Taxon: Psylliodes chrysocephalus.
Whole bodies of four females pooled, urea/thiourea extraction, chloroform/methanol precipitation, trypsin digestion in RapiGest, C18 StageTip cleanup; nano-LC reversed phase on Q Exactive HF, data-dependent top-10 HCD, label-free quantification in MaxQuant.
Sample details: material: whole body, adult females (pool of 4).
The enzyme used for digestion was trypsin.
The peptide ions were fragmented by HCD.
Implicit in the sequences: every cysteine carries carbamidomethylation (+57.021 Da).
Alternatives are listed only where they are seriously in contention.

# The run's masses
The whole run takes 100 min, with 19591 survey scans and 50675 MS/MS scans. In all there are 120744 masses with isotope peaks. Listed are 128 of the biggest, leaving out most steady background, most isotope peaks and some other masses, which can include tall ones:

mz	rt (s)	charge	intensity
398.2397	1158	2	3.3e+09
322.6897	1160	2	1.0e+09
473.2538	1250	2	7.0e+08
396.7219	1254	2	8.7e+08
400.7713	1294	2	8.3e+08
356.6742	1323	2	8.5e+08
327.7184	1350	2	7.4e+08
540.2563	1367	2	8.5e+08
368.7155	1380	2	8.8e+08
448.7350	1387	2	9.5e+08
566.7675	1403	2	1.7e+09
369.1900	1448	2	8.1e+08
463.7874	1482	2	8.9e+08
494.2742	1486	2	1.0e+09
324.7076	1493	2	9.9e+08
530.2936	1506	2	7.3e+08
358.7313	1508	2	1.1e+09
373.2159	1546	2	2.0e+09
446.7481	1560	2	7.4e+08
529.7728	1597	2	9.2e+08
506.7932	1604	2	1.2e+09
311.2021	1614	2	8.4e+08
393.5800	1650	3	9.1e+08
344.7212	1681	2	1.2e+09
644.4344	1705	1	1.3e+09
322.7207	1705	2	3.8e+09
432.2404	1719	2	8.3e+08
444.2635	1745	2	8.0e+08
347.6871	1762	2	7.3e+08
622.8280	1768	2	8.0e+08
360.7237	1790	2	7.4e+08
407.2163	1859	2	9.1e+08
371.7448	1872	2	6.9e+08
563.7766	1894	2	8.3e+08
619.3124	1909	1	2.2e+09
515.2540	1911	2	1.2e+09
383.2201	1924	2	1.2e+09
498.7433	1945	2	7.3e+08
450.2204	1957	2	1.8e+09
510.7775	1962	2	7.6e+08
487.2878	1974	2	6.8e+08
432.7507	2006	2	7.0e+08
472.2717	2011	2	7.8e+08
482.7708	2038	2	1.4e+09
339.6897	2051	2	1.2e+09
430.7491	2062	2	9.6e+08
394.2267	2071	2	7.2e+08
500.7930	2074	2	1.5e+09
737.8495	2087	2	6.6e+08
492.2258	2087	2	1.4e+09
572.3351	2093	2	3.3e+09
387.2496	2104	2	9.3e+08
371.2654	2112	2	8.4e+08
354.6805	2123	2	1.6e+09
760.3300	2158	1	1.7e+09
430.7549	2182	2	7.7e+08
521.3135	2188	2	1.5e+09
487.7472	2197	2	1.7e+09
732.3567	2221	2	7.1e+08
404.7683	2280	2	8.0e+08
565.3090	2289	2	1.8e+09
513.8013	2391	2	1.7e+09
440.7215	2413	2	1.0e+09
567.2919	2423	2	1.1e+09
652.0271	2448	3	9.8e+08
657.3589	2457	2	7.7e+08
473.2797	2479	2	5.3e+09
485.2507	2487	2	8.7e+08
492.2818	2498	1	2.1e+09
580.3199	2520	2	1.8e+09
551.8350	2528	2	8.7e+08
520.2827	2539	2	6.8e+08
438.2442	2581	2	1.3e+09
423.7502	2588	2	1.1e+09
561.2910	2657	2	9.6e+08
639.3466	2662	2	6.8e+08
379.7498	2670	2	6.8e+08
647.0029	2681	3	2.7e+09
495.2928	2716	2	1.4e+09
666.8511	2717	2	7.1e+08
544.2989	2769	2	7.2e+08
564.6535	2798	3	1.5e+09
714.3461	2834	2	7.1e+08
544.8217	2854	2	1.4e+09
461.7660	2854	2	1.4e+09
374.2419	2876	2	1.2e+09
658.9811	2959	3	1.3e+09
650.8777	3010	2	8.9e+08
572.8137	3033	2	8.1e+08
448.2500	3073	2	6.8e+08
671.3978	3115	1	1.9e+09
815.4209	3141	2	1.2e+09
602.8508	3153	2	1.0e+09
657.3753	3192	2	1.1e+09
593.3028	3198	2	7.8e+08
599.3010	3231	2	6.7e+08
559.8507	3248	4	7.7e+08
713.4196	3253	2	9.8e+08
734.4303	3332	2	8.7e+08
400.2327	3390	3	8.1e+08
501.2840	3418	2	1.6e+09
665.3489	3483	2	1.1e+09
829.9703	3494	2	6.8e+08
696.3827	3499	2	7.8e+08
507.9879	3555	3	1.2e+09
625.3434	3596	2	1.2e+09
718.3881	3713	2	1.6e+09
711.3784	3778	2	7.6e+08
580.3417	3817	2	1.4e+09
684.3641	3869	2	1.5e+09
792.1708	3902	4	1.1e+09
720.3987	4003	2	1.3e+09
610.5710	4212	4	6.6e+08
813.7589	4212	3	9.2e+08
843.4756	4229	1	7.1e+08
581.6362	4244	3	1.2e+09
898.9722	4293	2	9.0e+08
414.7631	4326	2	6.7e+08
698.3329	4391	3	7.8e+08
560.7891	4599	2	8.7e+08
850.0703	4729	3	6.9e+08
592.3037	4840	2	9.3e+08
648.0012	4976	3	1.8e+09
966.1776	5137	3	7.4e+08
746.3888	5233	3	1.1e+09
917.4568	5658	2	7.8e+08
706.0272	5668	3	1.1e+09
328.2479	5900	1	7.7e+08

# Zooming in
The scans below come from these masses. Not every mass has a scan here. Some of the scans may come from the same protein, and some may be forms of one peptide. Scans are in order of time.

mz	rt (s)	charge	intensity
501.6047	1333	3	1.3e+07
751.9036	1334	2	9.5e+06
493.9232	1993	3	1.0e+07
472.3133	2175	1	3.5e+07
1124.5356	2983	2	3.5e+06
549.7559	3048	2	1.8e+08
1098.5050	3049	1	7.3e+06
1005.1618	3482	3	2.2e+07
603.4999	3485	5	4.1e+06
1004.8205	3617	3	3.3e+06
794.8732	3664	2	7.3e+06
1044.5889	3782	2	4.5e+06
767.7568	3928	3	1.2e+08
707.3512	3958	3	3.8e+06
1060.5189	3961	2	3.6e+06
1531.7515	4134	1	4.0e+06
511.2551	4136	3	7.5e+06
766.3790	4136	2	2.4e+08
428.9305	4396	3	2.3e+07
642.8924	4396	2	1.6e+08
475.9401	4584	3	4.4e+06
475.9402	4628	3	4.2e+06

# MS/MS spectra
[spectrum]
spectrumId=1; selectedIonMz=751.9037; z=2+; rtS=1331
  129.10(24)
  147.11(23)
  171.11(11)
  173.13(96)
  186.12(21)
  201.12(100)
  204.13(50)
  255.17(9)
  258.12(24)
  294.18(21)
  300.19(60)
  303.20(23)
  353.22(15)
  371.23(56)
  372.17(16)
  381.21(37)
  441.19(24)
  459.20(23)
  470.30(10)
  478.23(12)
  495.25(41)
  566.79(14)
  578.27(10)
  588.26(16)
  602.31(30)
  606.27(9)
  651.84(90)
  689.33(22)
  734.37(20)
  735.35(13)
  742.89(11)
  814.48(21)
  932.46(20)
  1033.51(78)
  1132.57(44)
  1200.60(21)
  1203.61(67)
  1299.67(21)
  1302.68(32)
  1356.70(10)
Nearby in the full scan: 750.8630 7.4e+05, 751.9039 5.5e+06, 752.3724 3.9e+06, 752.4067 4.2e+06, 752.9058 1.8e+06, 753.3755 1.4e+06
Assigned peaks: 147.11 y1, 204.13 y2, 303.20 y3, 689.33 y6, 932.46 y8, 1033.51 y9, 1132.57 y10, 566.79 y10++, 1203.61 y11, 602.31 y11++, 1302.68 y12, 651.84 y12++, 201.12 b2, 300.19 b3, 371.23 b4, 470.30 b5, 814.48 b8, 1200.60 b11, 1299.67 b12, 1356.70 b13, 129.10 y1-H2O, 186.12 y2-H2O, 353.22 b4-H2O, 173.13 a2, 742.89 precursor-H2O++, 171.11 int(VA)
Peptide: SIVAVTSRPCEVGK
Conf.: 99%
Alternatives: -

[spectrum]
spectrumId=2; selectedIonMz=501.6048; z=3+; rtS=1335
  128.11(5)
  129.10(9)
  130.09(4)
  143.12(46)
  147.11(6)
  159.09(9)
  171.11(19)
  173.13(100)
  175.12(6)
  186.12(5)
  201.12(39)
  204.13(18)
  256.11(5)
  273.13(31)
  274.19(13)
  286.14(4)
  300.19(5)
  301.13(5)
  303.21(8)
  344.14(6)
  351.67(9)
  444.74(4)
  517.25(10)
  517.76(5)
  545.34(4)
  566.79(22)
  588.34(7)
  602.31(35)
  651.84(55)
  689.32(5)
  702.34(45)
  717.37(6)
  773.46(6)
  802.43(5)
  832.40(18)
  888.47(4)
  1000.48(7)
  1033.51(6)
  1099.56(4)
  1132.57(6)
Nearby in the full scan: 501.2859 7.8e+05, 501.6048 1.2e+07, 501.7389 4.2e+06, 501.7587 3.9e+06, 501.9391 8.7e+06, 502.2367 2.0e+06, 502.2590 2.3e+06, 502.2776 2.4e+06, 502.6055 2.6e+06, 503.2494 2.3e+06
The same neutral mass as scan 1, at another charge and at about the same time. The peaks in common include that scan's y2, y3, y6, y9, y10, y10++, y11++ and y12++.
Assigned peaks: 147.11 y1, 204.13 y2, 303.21 y3, 689.32 y6, 1033.51 y9, 1132.57 y10, 566.79 y10++, 602.31 y11++, 651.84 y12++, 201.12 b2, 300.19 b3, 129.10 y1-H2O, 130.09 y1-NH3, 186.12 y2-H2O, 173.13 a2, 143.12 int(VA-CO), 171.11 int(VA), 286.14 int(EVG)
Peptide: SIVAVTSRPCEVGK
Conf.: 99%
Alternatives: -

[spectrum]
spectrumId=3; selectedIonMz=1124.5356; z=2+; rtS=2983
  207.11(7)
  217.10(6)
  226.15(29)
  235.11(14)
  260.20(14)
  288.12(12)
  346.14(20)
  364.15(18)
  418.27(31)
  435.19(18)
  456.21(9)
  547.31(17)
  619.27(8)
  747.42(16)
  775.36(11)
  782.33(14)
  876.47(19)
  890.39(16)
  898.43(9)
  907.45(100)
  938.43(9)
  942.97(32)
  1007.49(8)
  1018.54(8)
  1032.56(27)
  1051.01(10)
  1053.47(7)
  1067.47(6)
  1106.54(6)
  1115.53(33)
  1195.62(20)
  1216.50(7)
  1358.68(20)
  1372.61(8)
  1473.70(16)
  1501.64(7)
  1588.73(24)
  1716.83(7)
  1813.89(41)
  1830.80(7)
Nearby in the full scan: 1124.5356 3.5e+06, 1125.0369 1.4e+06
Assigned peaks: 260.20 y2, 418.27 y4, 547.31 y5, 747.42 y7, 876.47 y8, 1032.56 y10, 1195.62 y11, 1358.68 y12, 1473.70 y13, 1588.73 y14, 1716.83 y15, 1813.89 y16, 907.45 y16++, 942.97 y17++, 1007.49 y18++, 1051.01 y19++, 235.11 b2, 364.15 b3, 435.19 b4, 775.36 b7, 890.39 b8, 1216.50 b10, 1372.61 b12, 1501.64 b13, 1830.80 b16, 898.43 y16-H2O++, 217.10 b2-H2O, 346.14 b3-H2O, 207.11 a2, 1115.53 precursor-H2O++, 226.15 int(PK), 288.12 int(SEA), 456.21 int(PKDD), 619.27 int(PKDDY)
Peptide: FSEAPKDDYYGVESLEGTLK
Conf.: 99%
Alternatives: -

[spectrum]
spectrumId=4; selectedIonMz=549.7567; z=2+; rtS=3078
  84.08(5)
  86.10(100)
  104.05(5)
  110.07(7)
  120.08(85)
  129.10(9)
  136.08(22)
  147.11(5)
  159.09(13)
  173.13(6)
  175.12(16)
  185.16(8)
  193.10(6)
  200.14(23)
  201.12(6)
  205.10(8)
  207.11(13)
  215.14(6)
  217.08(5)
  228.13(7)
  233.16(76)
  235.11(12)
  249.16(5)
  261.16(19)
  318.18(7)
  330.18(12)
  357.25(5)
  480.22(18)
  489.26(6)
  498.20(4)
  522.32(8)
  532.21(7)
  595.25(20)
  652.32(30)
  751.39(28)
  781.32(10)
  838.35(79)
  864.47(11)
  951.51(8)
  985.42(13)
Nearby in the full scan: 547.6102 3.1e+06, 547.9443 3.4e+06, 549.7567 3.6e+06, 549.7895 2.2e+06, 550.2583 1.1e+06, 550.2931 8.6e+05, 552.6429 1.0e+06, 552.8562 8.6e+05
Assigned peaks: 175.12 y1, 480.22 y4, 595.25 y5, 781.32 y6, 838.35 y7, 985.42 y8, 261.16 b2, 318.18 b3, 233.16 a2, 205.10 int(FG), 86.10 immonium L/I, 104.05 immonium M, 120.08 immonium F, 159.09 immonium W
Peptide: LFGWDSSMR
Conf.: 99%
Alternatives: -
Probably co-isolated: FSIVYQWR, charge 2, m/z 549.79; its peaks: 235.11 b2, 489.26 y3, 652.32 y4, 751.39 y5, 864.47 y6, 951.51 y7

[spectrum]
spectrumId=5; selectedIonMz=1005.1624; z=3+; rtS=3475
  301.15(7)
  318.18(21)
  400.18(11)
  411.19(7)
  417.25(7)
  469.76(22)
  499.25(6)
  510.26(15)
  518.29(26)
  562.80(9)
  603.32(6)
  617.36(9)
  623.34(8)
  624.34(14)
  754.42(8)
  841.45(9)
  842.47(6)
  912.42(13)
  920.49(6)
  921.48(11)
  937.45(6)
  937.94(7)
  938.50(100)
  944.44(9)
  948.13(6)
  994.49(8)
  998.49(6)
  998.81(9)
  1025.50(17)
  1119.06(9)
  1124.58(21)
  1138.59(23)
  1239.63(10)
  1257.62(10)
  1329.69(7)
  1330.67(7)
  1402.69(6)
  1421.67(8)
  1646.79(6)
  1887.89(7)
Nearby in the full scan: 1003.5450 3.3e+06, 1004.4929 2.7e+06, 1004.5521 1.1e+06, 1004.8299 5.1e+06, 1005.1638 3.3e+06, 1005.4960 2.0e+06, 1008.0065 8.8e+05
Assigned peaks: 318.18 y3, 417.25 y4, 518.29 y5, 617.36 y6, 754.42 y7, 841.45 y8, 938.50 y9, 469.76 y9++, 1124.58 y10, 562.80 y10++, 937.45 y17++, 1119.06 y20++, 400.18 b4, 499.25 b5, 912.42 b8, 1025.50 b9, 1138.59 b10, 1239.63 b11, 1402.69 b12, 1887.89 b17, 944.44 b17++, 301.15 y3-NH3, 920.49 y9-H2O, 921.48 y9-NH3, 998.49 precursor-H2O+++, 998.81 precursor-NH3+++
Peptide: GINDVEFHLITYGGENQWPSHVTVNGK selected as M+2
Conf.: 99%
Alternatives: -

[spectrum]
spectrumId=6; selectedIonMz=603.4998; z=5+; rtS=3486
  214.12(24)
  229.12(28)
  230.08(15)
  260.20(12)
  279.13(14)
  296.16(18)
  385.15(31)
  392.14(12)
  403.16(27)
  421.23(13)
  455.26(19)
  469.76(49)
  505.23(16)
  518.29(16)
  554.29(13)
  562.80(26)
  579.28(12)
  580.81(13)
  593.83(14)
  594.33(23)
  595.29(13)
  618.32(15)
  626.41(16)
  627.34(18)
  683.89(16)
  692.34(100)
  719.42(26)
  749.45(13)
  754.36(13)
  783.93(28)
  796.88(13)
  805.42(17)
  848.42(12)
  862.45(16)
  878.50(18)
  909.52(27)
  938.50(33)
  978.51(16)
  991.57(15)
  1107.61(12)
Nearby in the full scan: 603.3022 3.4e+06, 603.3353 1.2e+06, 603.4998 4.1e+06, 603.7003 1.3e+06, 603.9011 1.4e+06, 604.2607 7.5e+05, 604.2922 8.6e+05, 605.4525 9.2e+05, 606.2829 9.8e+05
Assigned peaks: 518.29 y5, 421.23 y8++, 938.50 y9, 469.76 y9++, 562.80 y10++, 796.88 y15-NH3++
Peptide: GINDVEFHLITYGGENQWPSHVTVNGK selected as M+2
Conf.: 55%
Alternatives: -

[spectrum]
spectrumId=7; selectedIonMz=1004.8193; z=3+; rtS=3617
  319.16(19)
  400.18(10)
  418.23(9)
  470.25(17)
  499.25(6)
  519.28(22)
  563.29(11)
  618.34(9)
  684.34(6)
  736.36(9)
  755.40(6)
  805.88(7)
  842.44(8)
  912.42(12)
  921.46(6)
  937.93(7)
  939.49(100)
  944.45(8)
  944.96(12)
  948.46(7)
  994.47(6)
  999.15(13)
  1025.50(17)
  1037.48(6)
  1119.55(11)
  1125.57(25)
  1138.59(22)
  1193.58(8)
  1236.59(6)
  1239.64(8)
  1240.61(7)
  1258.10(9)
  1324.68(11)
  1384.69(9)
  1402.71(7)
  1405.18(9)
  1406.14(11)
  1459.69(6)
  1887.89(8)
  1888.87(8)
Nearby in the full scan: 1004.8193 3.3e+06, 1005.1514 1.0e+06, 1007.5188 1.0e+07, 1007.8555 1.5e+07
Assigned peaks: 319.16 y3, 418.23 y4, 519.28 y5, 618.34 y6, 755.40 y7, 842.44 y8, 939.49 y9, 470.25 y9++, 1125.57 y10, 563.29 y10++, 684.34 y12++, 805.88 y15++, 937.93 y17++, 994.47 y18++, 1119.55 y20++, 400.18 b4, 499.25 b5, 912.42 b8, 1025.50 b9, 1138.59 b10, 1239.64 b11, 1402.71 b12, 1887.89 b17, 944.45 b17++, 1037.48 b18++, 1405.18 b25++, 921.46 y9-H2O, 1236.59 y11-NH3, 1384.69 b12-H2O, 999.15 precursor-NH3+++
Peptide: GINDVEFHLITYGGENQWPSHVTVN[+0.9840]GK
Conf.: 95%
Alternatives: -

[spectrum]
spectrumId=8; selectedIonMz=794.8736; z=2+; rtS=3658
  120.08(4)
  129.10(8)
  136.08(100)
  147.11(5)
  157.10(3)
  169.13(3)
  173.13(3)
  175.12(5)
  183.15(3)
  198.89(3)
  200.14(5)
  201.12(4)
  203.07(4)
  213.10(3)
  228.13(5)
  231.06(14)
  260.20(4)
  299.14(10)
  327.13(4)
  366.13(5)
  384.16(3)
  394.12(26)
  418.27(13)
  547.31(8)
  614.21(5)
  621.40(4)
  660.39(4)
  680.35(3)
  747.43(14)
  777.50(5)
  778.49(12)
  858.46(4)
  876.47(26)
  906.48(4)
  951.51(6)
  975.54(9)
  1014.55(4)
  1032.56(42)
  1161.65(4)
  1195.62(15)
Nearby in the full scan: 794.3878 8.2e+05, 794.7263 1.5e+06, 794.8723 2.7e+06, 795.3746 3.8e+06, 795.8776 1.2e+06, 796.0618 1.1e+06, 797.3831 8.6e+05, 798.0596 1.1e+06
Compared with scan 3, this peptide measures about 659.32 Da lighter. Shared peaks include that scan's y2, y4, y5, y7, y8, y10 and y11. Moved by the same mass: that scan's b8 to 231.06 (b2 here).
Assigned peaks: 147.11 y1, 260.20 y2, 418.27 y4, 547.31 y5, 660.39 y6, 747.43 y7, 876.47 y8, 975.54 y9, 1032.56 y10, 1195.62 y11, 231.06 b2, 394.12 b3, 614.21 b5, 129.10 y1-H2O, 858.46 y8-H2O, 1014.55 y10-H2O, 203.07 a2, 366.13 a3, 157.10 int(GV), 173.13 int(SL-CO), 201.12 int(SL), 299.14 int(YY-CO), 327.13 int(YY), 384.16 int(YYG), 136.08 immonium Y
Peptide: DDYYGVESLEGTLK
Conf.: 99%
Alternatives: -

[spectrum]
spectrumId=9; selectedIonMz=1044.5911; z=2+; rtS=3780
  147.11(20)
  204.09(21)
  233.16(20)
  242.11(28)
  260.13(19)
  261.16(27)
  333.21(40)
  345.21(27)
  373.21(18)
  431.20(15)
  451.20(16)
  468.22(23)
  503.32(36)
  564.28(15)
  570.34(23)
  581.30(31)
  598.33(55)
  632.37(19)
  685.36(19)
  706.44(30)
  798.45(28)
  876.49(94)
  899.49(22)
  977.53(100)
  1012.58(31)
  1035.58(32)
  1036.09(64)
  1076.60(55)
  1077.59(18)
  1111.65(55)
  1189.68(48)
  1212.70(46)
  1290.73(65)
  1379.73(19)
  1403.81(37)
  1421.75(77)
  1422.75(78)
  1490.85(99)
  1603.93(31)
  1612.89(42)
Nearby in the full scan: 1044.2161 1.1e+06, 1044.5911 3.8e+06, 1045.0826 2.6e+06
Assigned peaks: 147.11 y1, 333.21 y3, 503.32 y5, 632.37 y6, 876.49 y8, 977.53 y9, 1076.60 y10, 1189.68 y11, 1290.73 y12, 1403.81 y13, 1490.85 y14, 1603.93 y15, 598.33 b5, 685.36 b6, 798.45 b7, 899.49 b8, 1012.58 b9, 1111.65 b10, 1212.70 b11, 468.22 b4-NH3, 581.30 b5-NH3, 570.34 a5, 1035.58 precursor-H2O++, 1036.09 precursor-NH3++
Peptide: KNNQISLTLVTPFEGLSVK
Conf.: 99%
Alternatives: -

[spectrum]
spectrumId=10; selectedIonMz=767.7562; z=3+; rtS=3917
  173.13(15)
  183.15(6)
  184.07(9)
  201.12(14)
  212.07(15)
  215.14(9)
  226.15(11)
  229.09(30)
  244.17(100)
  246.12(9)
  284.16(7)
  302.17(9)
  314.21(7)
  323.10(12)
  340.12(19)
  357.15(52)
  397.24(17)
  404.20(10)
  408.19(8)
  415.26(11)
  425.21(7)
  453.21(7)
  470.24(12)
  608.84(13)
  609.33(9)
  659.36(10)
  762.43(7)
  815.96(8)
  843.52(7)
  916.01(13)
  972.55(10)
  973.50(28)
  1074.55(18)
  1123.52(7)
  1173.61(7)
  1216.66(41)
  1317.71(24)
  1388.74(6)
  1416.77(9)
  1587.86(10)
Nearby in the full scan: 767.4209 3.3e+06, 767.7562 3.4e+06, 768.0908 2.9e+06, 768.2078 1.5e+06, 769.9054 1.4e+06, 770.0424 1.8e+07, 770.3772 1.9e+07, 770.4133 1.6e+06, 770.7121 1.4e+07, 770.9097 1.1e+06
Assigned peaks: 244.17 y2, 1216.66 y11, 608.84 y11++, 1317.71 y12, 659.36 y12++, 1416.77 y13, 815.96 y15++, 916.01 y17++, 229.09 b2, 357.15 b3, 470.24 b4, 226.15 y2-H2O, 212.07 b2-NH3, 340.12 b3-NH3, 453.21 b4-NH3, 173.13 int(IS-CO), 201.12 int(IS), 215.14 int(LT), 284.16 int(SLT-H2O), 302.17 int(SLT), 314.21 int(ISL), 415.26 int(ISLT)
Peptide: NNQISLTLVTPFEGLSVKDPK selected as M+1
Conf.: 90%
Alternatives: -

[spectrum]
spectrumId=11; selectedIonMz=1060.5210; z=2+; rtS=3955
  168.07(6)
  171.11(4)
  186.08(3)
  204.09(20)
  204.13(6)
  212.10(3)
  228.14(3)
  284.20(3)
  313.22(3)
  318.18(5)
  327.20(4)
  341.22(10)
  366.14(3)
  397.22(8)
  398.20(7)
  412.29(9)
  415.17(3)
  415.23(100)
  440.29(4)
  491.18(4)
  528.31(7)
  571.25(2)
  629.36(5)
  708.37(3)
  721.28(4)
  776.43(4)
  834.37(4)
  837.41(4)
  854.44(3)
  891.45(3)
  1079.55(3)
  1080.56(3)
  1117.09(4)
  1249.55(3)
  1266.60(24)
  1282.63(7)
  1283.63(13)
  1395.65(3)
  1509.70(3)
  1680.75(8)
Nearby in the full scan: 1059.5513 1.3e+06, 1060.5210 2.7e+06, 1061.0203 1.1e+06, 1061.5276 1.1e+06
Assigned peaks: 204.13 y2, 318.18 y3, 415.23 y4, 528.31 y5, 629.36 y6, 776.43 y7, 891.45 y8, 1266.60 y11, 1395.65 y12, 1509.70 y13, 1680.75 y15, 171.11 b2, 284.20 b3, 341.22 b4, 440.29 b5, 854.44 b9, 397.22 y4-H2O, 398.20 y4-NH3, 708.37 b8-NH3, 837.41 b9-NH3, 313.22 a4, 412.29 a5, 212.10 int(PN), 327.20 int(LGVG), 491.18 int(PYDD)
Peptide: GLLGVGNNEPYDDFTIPNGK
Conf.: 99%
Alternatives: -

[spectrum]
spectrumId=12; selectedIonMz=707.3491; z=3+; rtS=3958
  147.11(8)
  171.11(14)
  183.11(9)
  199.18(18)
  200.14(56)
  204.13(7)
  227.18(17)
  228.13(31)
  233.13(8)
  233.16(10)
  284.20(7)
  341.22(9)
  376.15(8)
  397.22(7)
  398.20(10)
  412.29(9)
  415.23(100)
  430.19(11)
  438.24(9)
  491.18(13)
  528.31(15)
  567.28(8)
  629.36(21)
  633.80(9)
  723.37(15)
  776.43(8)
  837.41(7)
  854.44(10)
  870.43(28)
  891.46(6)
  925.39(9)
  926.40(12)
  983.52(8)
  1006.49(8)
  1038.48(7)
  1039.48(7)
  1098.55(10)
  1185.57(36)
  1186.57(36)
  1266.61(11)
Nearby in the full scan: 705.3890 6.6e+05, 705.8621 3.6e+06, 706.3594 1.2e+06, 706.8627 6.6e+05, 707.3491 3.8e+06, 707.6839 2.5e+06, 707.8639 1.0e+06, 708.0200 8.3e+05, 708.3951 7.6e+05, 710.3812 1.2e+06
Same neutral mass as scan 11, in a different charge state and at about the same time. Shared peaks include scan 11's b9, y2, y4, y5, y6, y7, y8 and y11.
Assigned peaks: 147.11 y1, 204.13 y2, 415.23 y4, 528.31 y5, 629.36 y6, 776.43 y7, 891.46 y8, 1006.49 y9, 1266.61 y11, 633.80 y11++, 171.11 b2, 284.20 b3, 341.22 b4, 854.44 b9, 397.22 y4-H2O, 398.20 y4-NH3, 837.41 b9-NH3, 491.18 int(PYDD)
Peptide: GLLGVGNNEPYDDFTIPNGK
Conf.: 99%
Alternatives: -

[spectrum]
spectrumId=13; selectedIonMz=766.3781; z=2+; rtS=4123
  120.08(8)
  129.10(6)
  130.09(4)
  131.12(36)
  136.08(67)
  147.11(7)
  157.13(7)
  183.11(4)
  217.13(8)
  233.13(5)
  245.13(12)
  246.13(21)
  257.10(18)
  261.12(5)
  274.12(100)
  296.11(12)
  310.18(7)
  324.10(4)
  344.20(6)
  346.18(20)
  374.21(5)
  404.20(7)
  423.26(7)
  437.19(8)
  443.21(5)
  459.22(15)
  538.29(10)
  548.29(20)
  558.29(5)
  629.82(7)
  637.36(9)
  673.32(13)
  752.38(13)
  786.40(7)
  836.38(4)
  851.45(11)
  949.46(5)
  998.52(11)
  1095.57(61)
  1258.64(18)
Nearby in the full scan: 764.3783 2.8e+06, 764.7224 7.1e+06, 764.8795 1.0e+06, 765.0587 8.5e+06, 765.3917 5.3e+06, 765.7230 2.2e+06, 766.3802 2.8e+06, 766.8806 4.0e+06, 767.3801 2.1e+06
Assigned peaks: 147.11 y1, 310.18 y2, 423.26 y3, 538.29 y4, 637.36 y5, 752.38 y6, 851.45 y7, 998.52 y8, 1095.57 y9, 548.29 y9++, 1258.64 y10, 629.82 y10++, 274.12 b2, 437.19 b3, 129.10 y1-H2O, 130.09 y1-NH3, 246.13 a2, 217.13 int(PF-CO), 233.13 int(YP-CO), 245.13 int(PF), 261.12 int(YP), 296.11 int(CY-CO), 324.10 int(CY), 344.20 int(PFV), 443.21 int(DVDL), 459.22 int(PFVD), 558.29 int(PFVDV), 673.32 int(PFVDVD), 120.08 immonium F, 136.08 immonium Y
Peptide: LCYPFVDVDLYK
Conf.: 99%
Alternatives: -

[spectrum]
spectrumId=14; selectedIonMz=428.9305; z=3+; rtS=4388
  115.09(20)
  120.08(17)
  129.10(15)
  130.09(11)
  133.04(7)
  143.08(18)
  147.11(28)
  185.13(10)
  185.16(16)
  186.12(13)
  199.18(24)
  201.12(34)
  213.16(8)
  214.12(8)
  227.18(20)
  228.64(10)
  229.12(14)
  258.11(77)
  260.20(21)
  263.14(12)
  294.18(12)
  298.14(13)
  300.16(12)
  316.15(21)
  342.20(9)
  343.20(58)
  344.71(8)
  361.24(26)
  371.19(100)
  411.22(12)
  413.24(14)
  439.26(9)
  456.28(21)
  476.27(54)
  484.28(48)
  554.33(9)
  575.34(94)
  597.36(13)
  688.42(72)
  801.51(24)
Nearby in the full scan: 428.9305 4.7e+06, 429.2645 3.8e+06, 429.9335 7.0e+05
Assigned peaks: 147.11 y1, 260.20 y2, 361.24 y3, 476.27 y4, 575.34 y5, 688.42 y6, 344.71 y6++, 801.51 y7, 143.08 b2, 258.11 b3, 371.19 b4, 484.28 b5, 597.36 b6, 129.10 y1-H2O, 130.09 y1-NH3, 115.09 a2, 343.20 a4, 456.28 a5, 185.16 int(LV-CO), 199.18 int(II-CO), 201.12 int(DI-CO), 213.16 int(LV), 227.18 int(II), 229.12 int(DI), 298.14 int(VDT-H2O), 300.16 int(ADI), 316.15 int(VDT), 342.20 int(DII), 413.24 int(ADII)
Peptide: AADIILLVDTIK
Conf.: 99%
Alternatives: -

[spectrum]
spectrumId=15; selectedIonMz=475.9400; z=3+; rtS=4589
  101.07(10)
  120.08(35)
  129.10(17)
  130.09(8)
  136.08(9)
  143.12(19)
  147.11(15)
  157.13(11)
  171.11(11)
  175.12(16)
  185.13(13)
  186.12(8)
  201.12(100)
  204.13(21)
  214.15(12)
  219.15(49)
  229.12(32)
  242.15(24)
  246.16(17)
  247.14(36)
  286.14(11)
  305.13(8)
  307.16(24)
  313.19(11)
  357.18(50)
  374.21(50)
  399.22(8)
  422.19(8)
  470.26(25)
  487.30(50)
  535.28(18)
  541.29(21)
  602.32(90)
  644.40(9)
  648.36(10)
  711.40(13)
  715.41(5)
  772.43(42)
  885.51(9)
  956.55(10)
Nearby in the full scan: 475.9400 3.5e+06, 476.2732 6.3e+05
Assigned peaks: 175.12 y1, 246.16 y2, 374.21 y3, 487.30 y4, 602.32 y5, 715.41 y6, 772.43 y7, 885.51 y8, 956.55 y9, 229.12 b2, 357.18 b3, 470.26 b4, 541.29 b5, 711.40 b7, 201.12 a2, 143.12 int(LG-CO), 157.13 int(LA-CO), 171.11 int(LG), 185.13 int(LA), 214.15 int(IQ-CO), 242.15 int(IQ), 286.14 int(GLD), 313.19 int(QLA), 399.22 int(LGLD), 101.07 immonium Q
Peptide: DIQLALGLDLQAR
Conf.: 99%
Alternatives: -

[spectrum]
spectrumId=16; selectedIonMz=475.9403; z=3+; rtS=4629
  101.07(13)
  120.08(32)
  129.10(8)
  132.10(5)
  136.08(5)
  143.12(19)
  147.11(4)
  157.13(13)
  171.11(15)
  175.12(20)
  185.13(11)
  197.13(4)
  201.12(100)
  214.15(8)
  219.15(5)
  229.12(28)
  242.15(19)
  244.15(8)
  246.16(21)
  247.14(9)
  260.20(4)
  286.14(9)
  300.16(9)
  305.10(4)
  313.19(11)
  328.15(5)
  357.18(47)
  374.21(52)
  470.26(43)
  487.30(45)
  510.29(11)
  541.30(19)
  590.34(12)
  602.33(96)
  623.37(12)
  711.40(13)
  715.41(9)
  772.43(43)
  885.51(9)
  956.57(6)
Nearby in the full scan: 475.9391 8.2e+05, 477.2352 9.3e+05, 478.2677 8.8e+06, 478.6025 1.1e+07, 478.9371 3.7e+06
The same precursor as scan 15. The peaks in common include that scan's y1, y2, y3, y4, y5, y6, y7 and y8.
Assigned peaks: 175.12 y1, 246.16 y2, 374.21 y3, 487.30 y4, 244.15 y4++, 602.33 y5, 715.41 y6, 772.43 y7, 885.51 y8, 229.12 b2, 357.18 b3, 470.26 b4, 541.30 b5, 711.40 b7, 590.34 y11-H2O++, 201.12 a2, 143.12 int(LG-CO), 157.13 int(LA-CO), 171.11 int(LG), 185.13 int(LA), 214.15 int(IQ-CO), 242.15 int(IQ), 286.14 int(GLD), 313.19 int(QLA), 101.07 immonium Q
Peptide: DIQLALGLDLQAR
Conf.: 99%
Alternatives: -

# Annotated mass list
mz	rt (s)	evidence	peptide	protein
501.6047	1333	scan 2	SIVAVTSRPCEVGK	Apolipophorin (A0A9P0CET2)
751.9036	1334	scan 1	SIVAVTSRPCEVGK	Apolipophorin (A0A9P0CET2)
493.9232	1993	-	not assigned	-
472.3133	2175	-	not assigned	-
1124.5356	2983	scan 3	FSEAPKDDYYGVESLEGTLK	Apolipophorin (A0A9P0CET2)
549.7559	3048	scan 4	LFGWDSSMR	Apolipophorin (A0A9P0CET2)
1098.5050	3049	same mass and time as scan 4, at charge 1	LFGWDSSMR	Apolipophorin (A0A9P0CET2)
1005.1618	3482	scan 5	GINDVEFHLITYGGENQWPSHVTVNGK selected as M+2	Apolipophorin (A0A9P0CET2)
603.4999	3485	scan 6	GINDVEFHLITYGGENQWPSHVTVNGK selected as M+2 (uncertain)	Apolipophorin (A0A9P0CET2), if the peptide is right
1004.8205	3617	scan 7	GINDVEFHLITYGGENQWPSHVTVN[+0.9840]GK	Apolipophorin (A0A9P0CET2)
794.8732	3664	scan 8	DDYYGVESLEGTLK	Apolipophorin (A0A9P0CET2)
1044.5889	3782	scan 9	KNNQISLTLVTPFEGLSVK	Apolipophorin (A0A9P0CET2)
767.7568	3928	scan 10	NNQISLTLVTPFEGLSVKDPK selected as M+1	Apolipophorin (A0A9P0CET2)
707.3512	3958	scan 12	GLLGVGNNEPYDDFTIPNGK	Apolipophorin (A0A9P0CET2)
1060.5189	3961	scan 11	GLLGVGNNEPYDDFTIPNGK	Apolipophorin (A0A9P0CET2)
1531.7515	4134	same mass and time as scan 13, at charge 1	LCYPFVDVDLYK	Apolipophorin (A0A9P0CET2)
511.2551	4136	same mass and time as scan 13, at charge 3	LCYPFVDVDLYK	Apolipophorin (A0A9P0CET2)
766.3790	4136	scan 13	LCYPFVDVDLYK	Apolipophorin (A0A9P0CET2)
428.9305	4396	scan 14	AADIILLVDTIK	Apolipophorin (A0A9P0CET2)
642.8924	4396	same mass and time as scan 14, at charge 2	AADIILLVDTIK	Apolipophorin (A0A9P0CET2)
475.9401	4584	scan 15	DIQLALGLDLQAR	Apolipophorin (A0A9P0CET2)
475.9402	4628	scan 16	DIQLALGLDLQAR	Apolipophorin (A0A9P0CET2)

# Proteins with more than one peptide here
- Scans 1, 2, 3, 4, 5, 7, 8, 9, 10, 11, 12, 13, 14, 15 and 16: 11 peptides of Apolipophorin (PSYICH_LOCUS3168, A0A9P0CET2). These scans cover residues 2929-2948, 2983-3003, 3066-3077, 3102-3128, 3140-3172, 3189-3202 and 3215-3236 of its 3356 residues. Scan 6 may belong here too.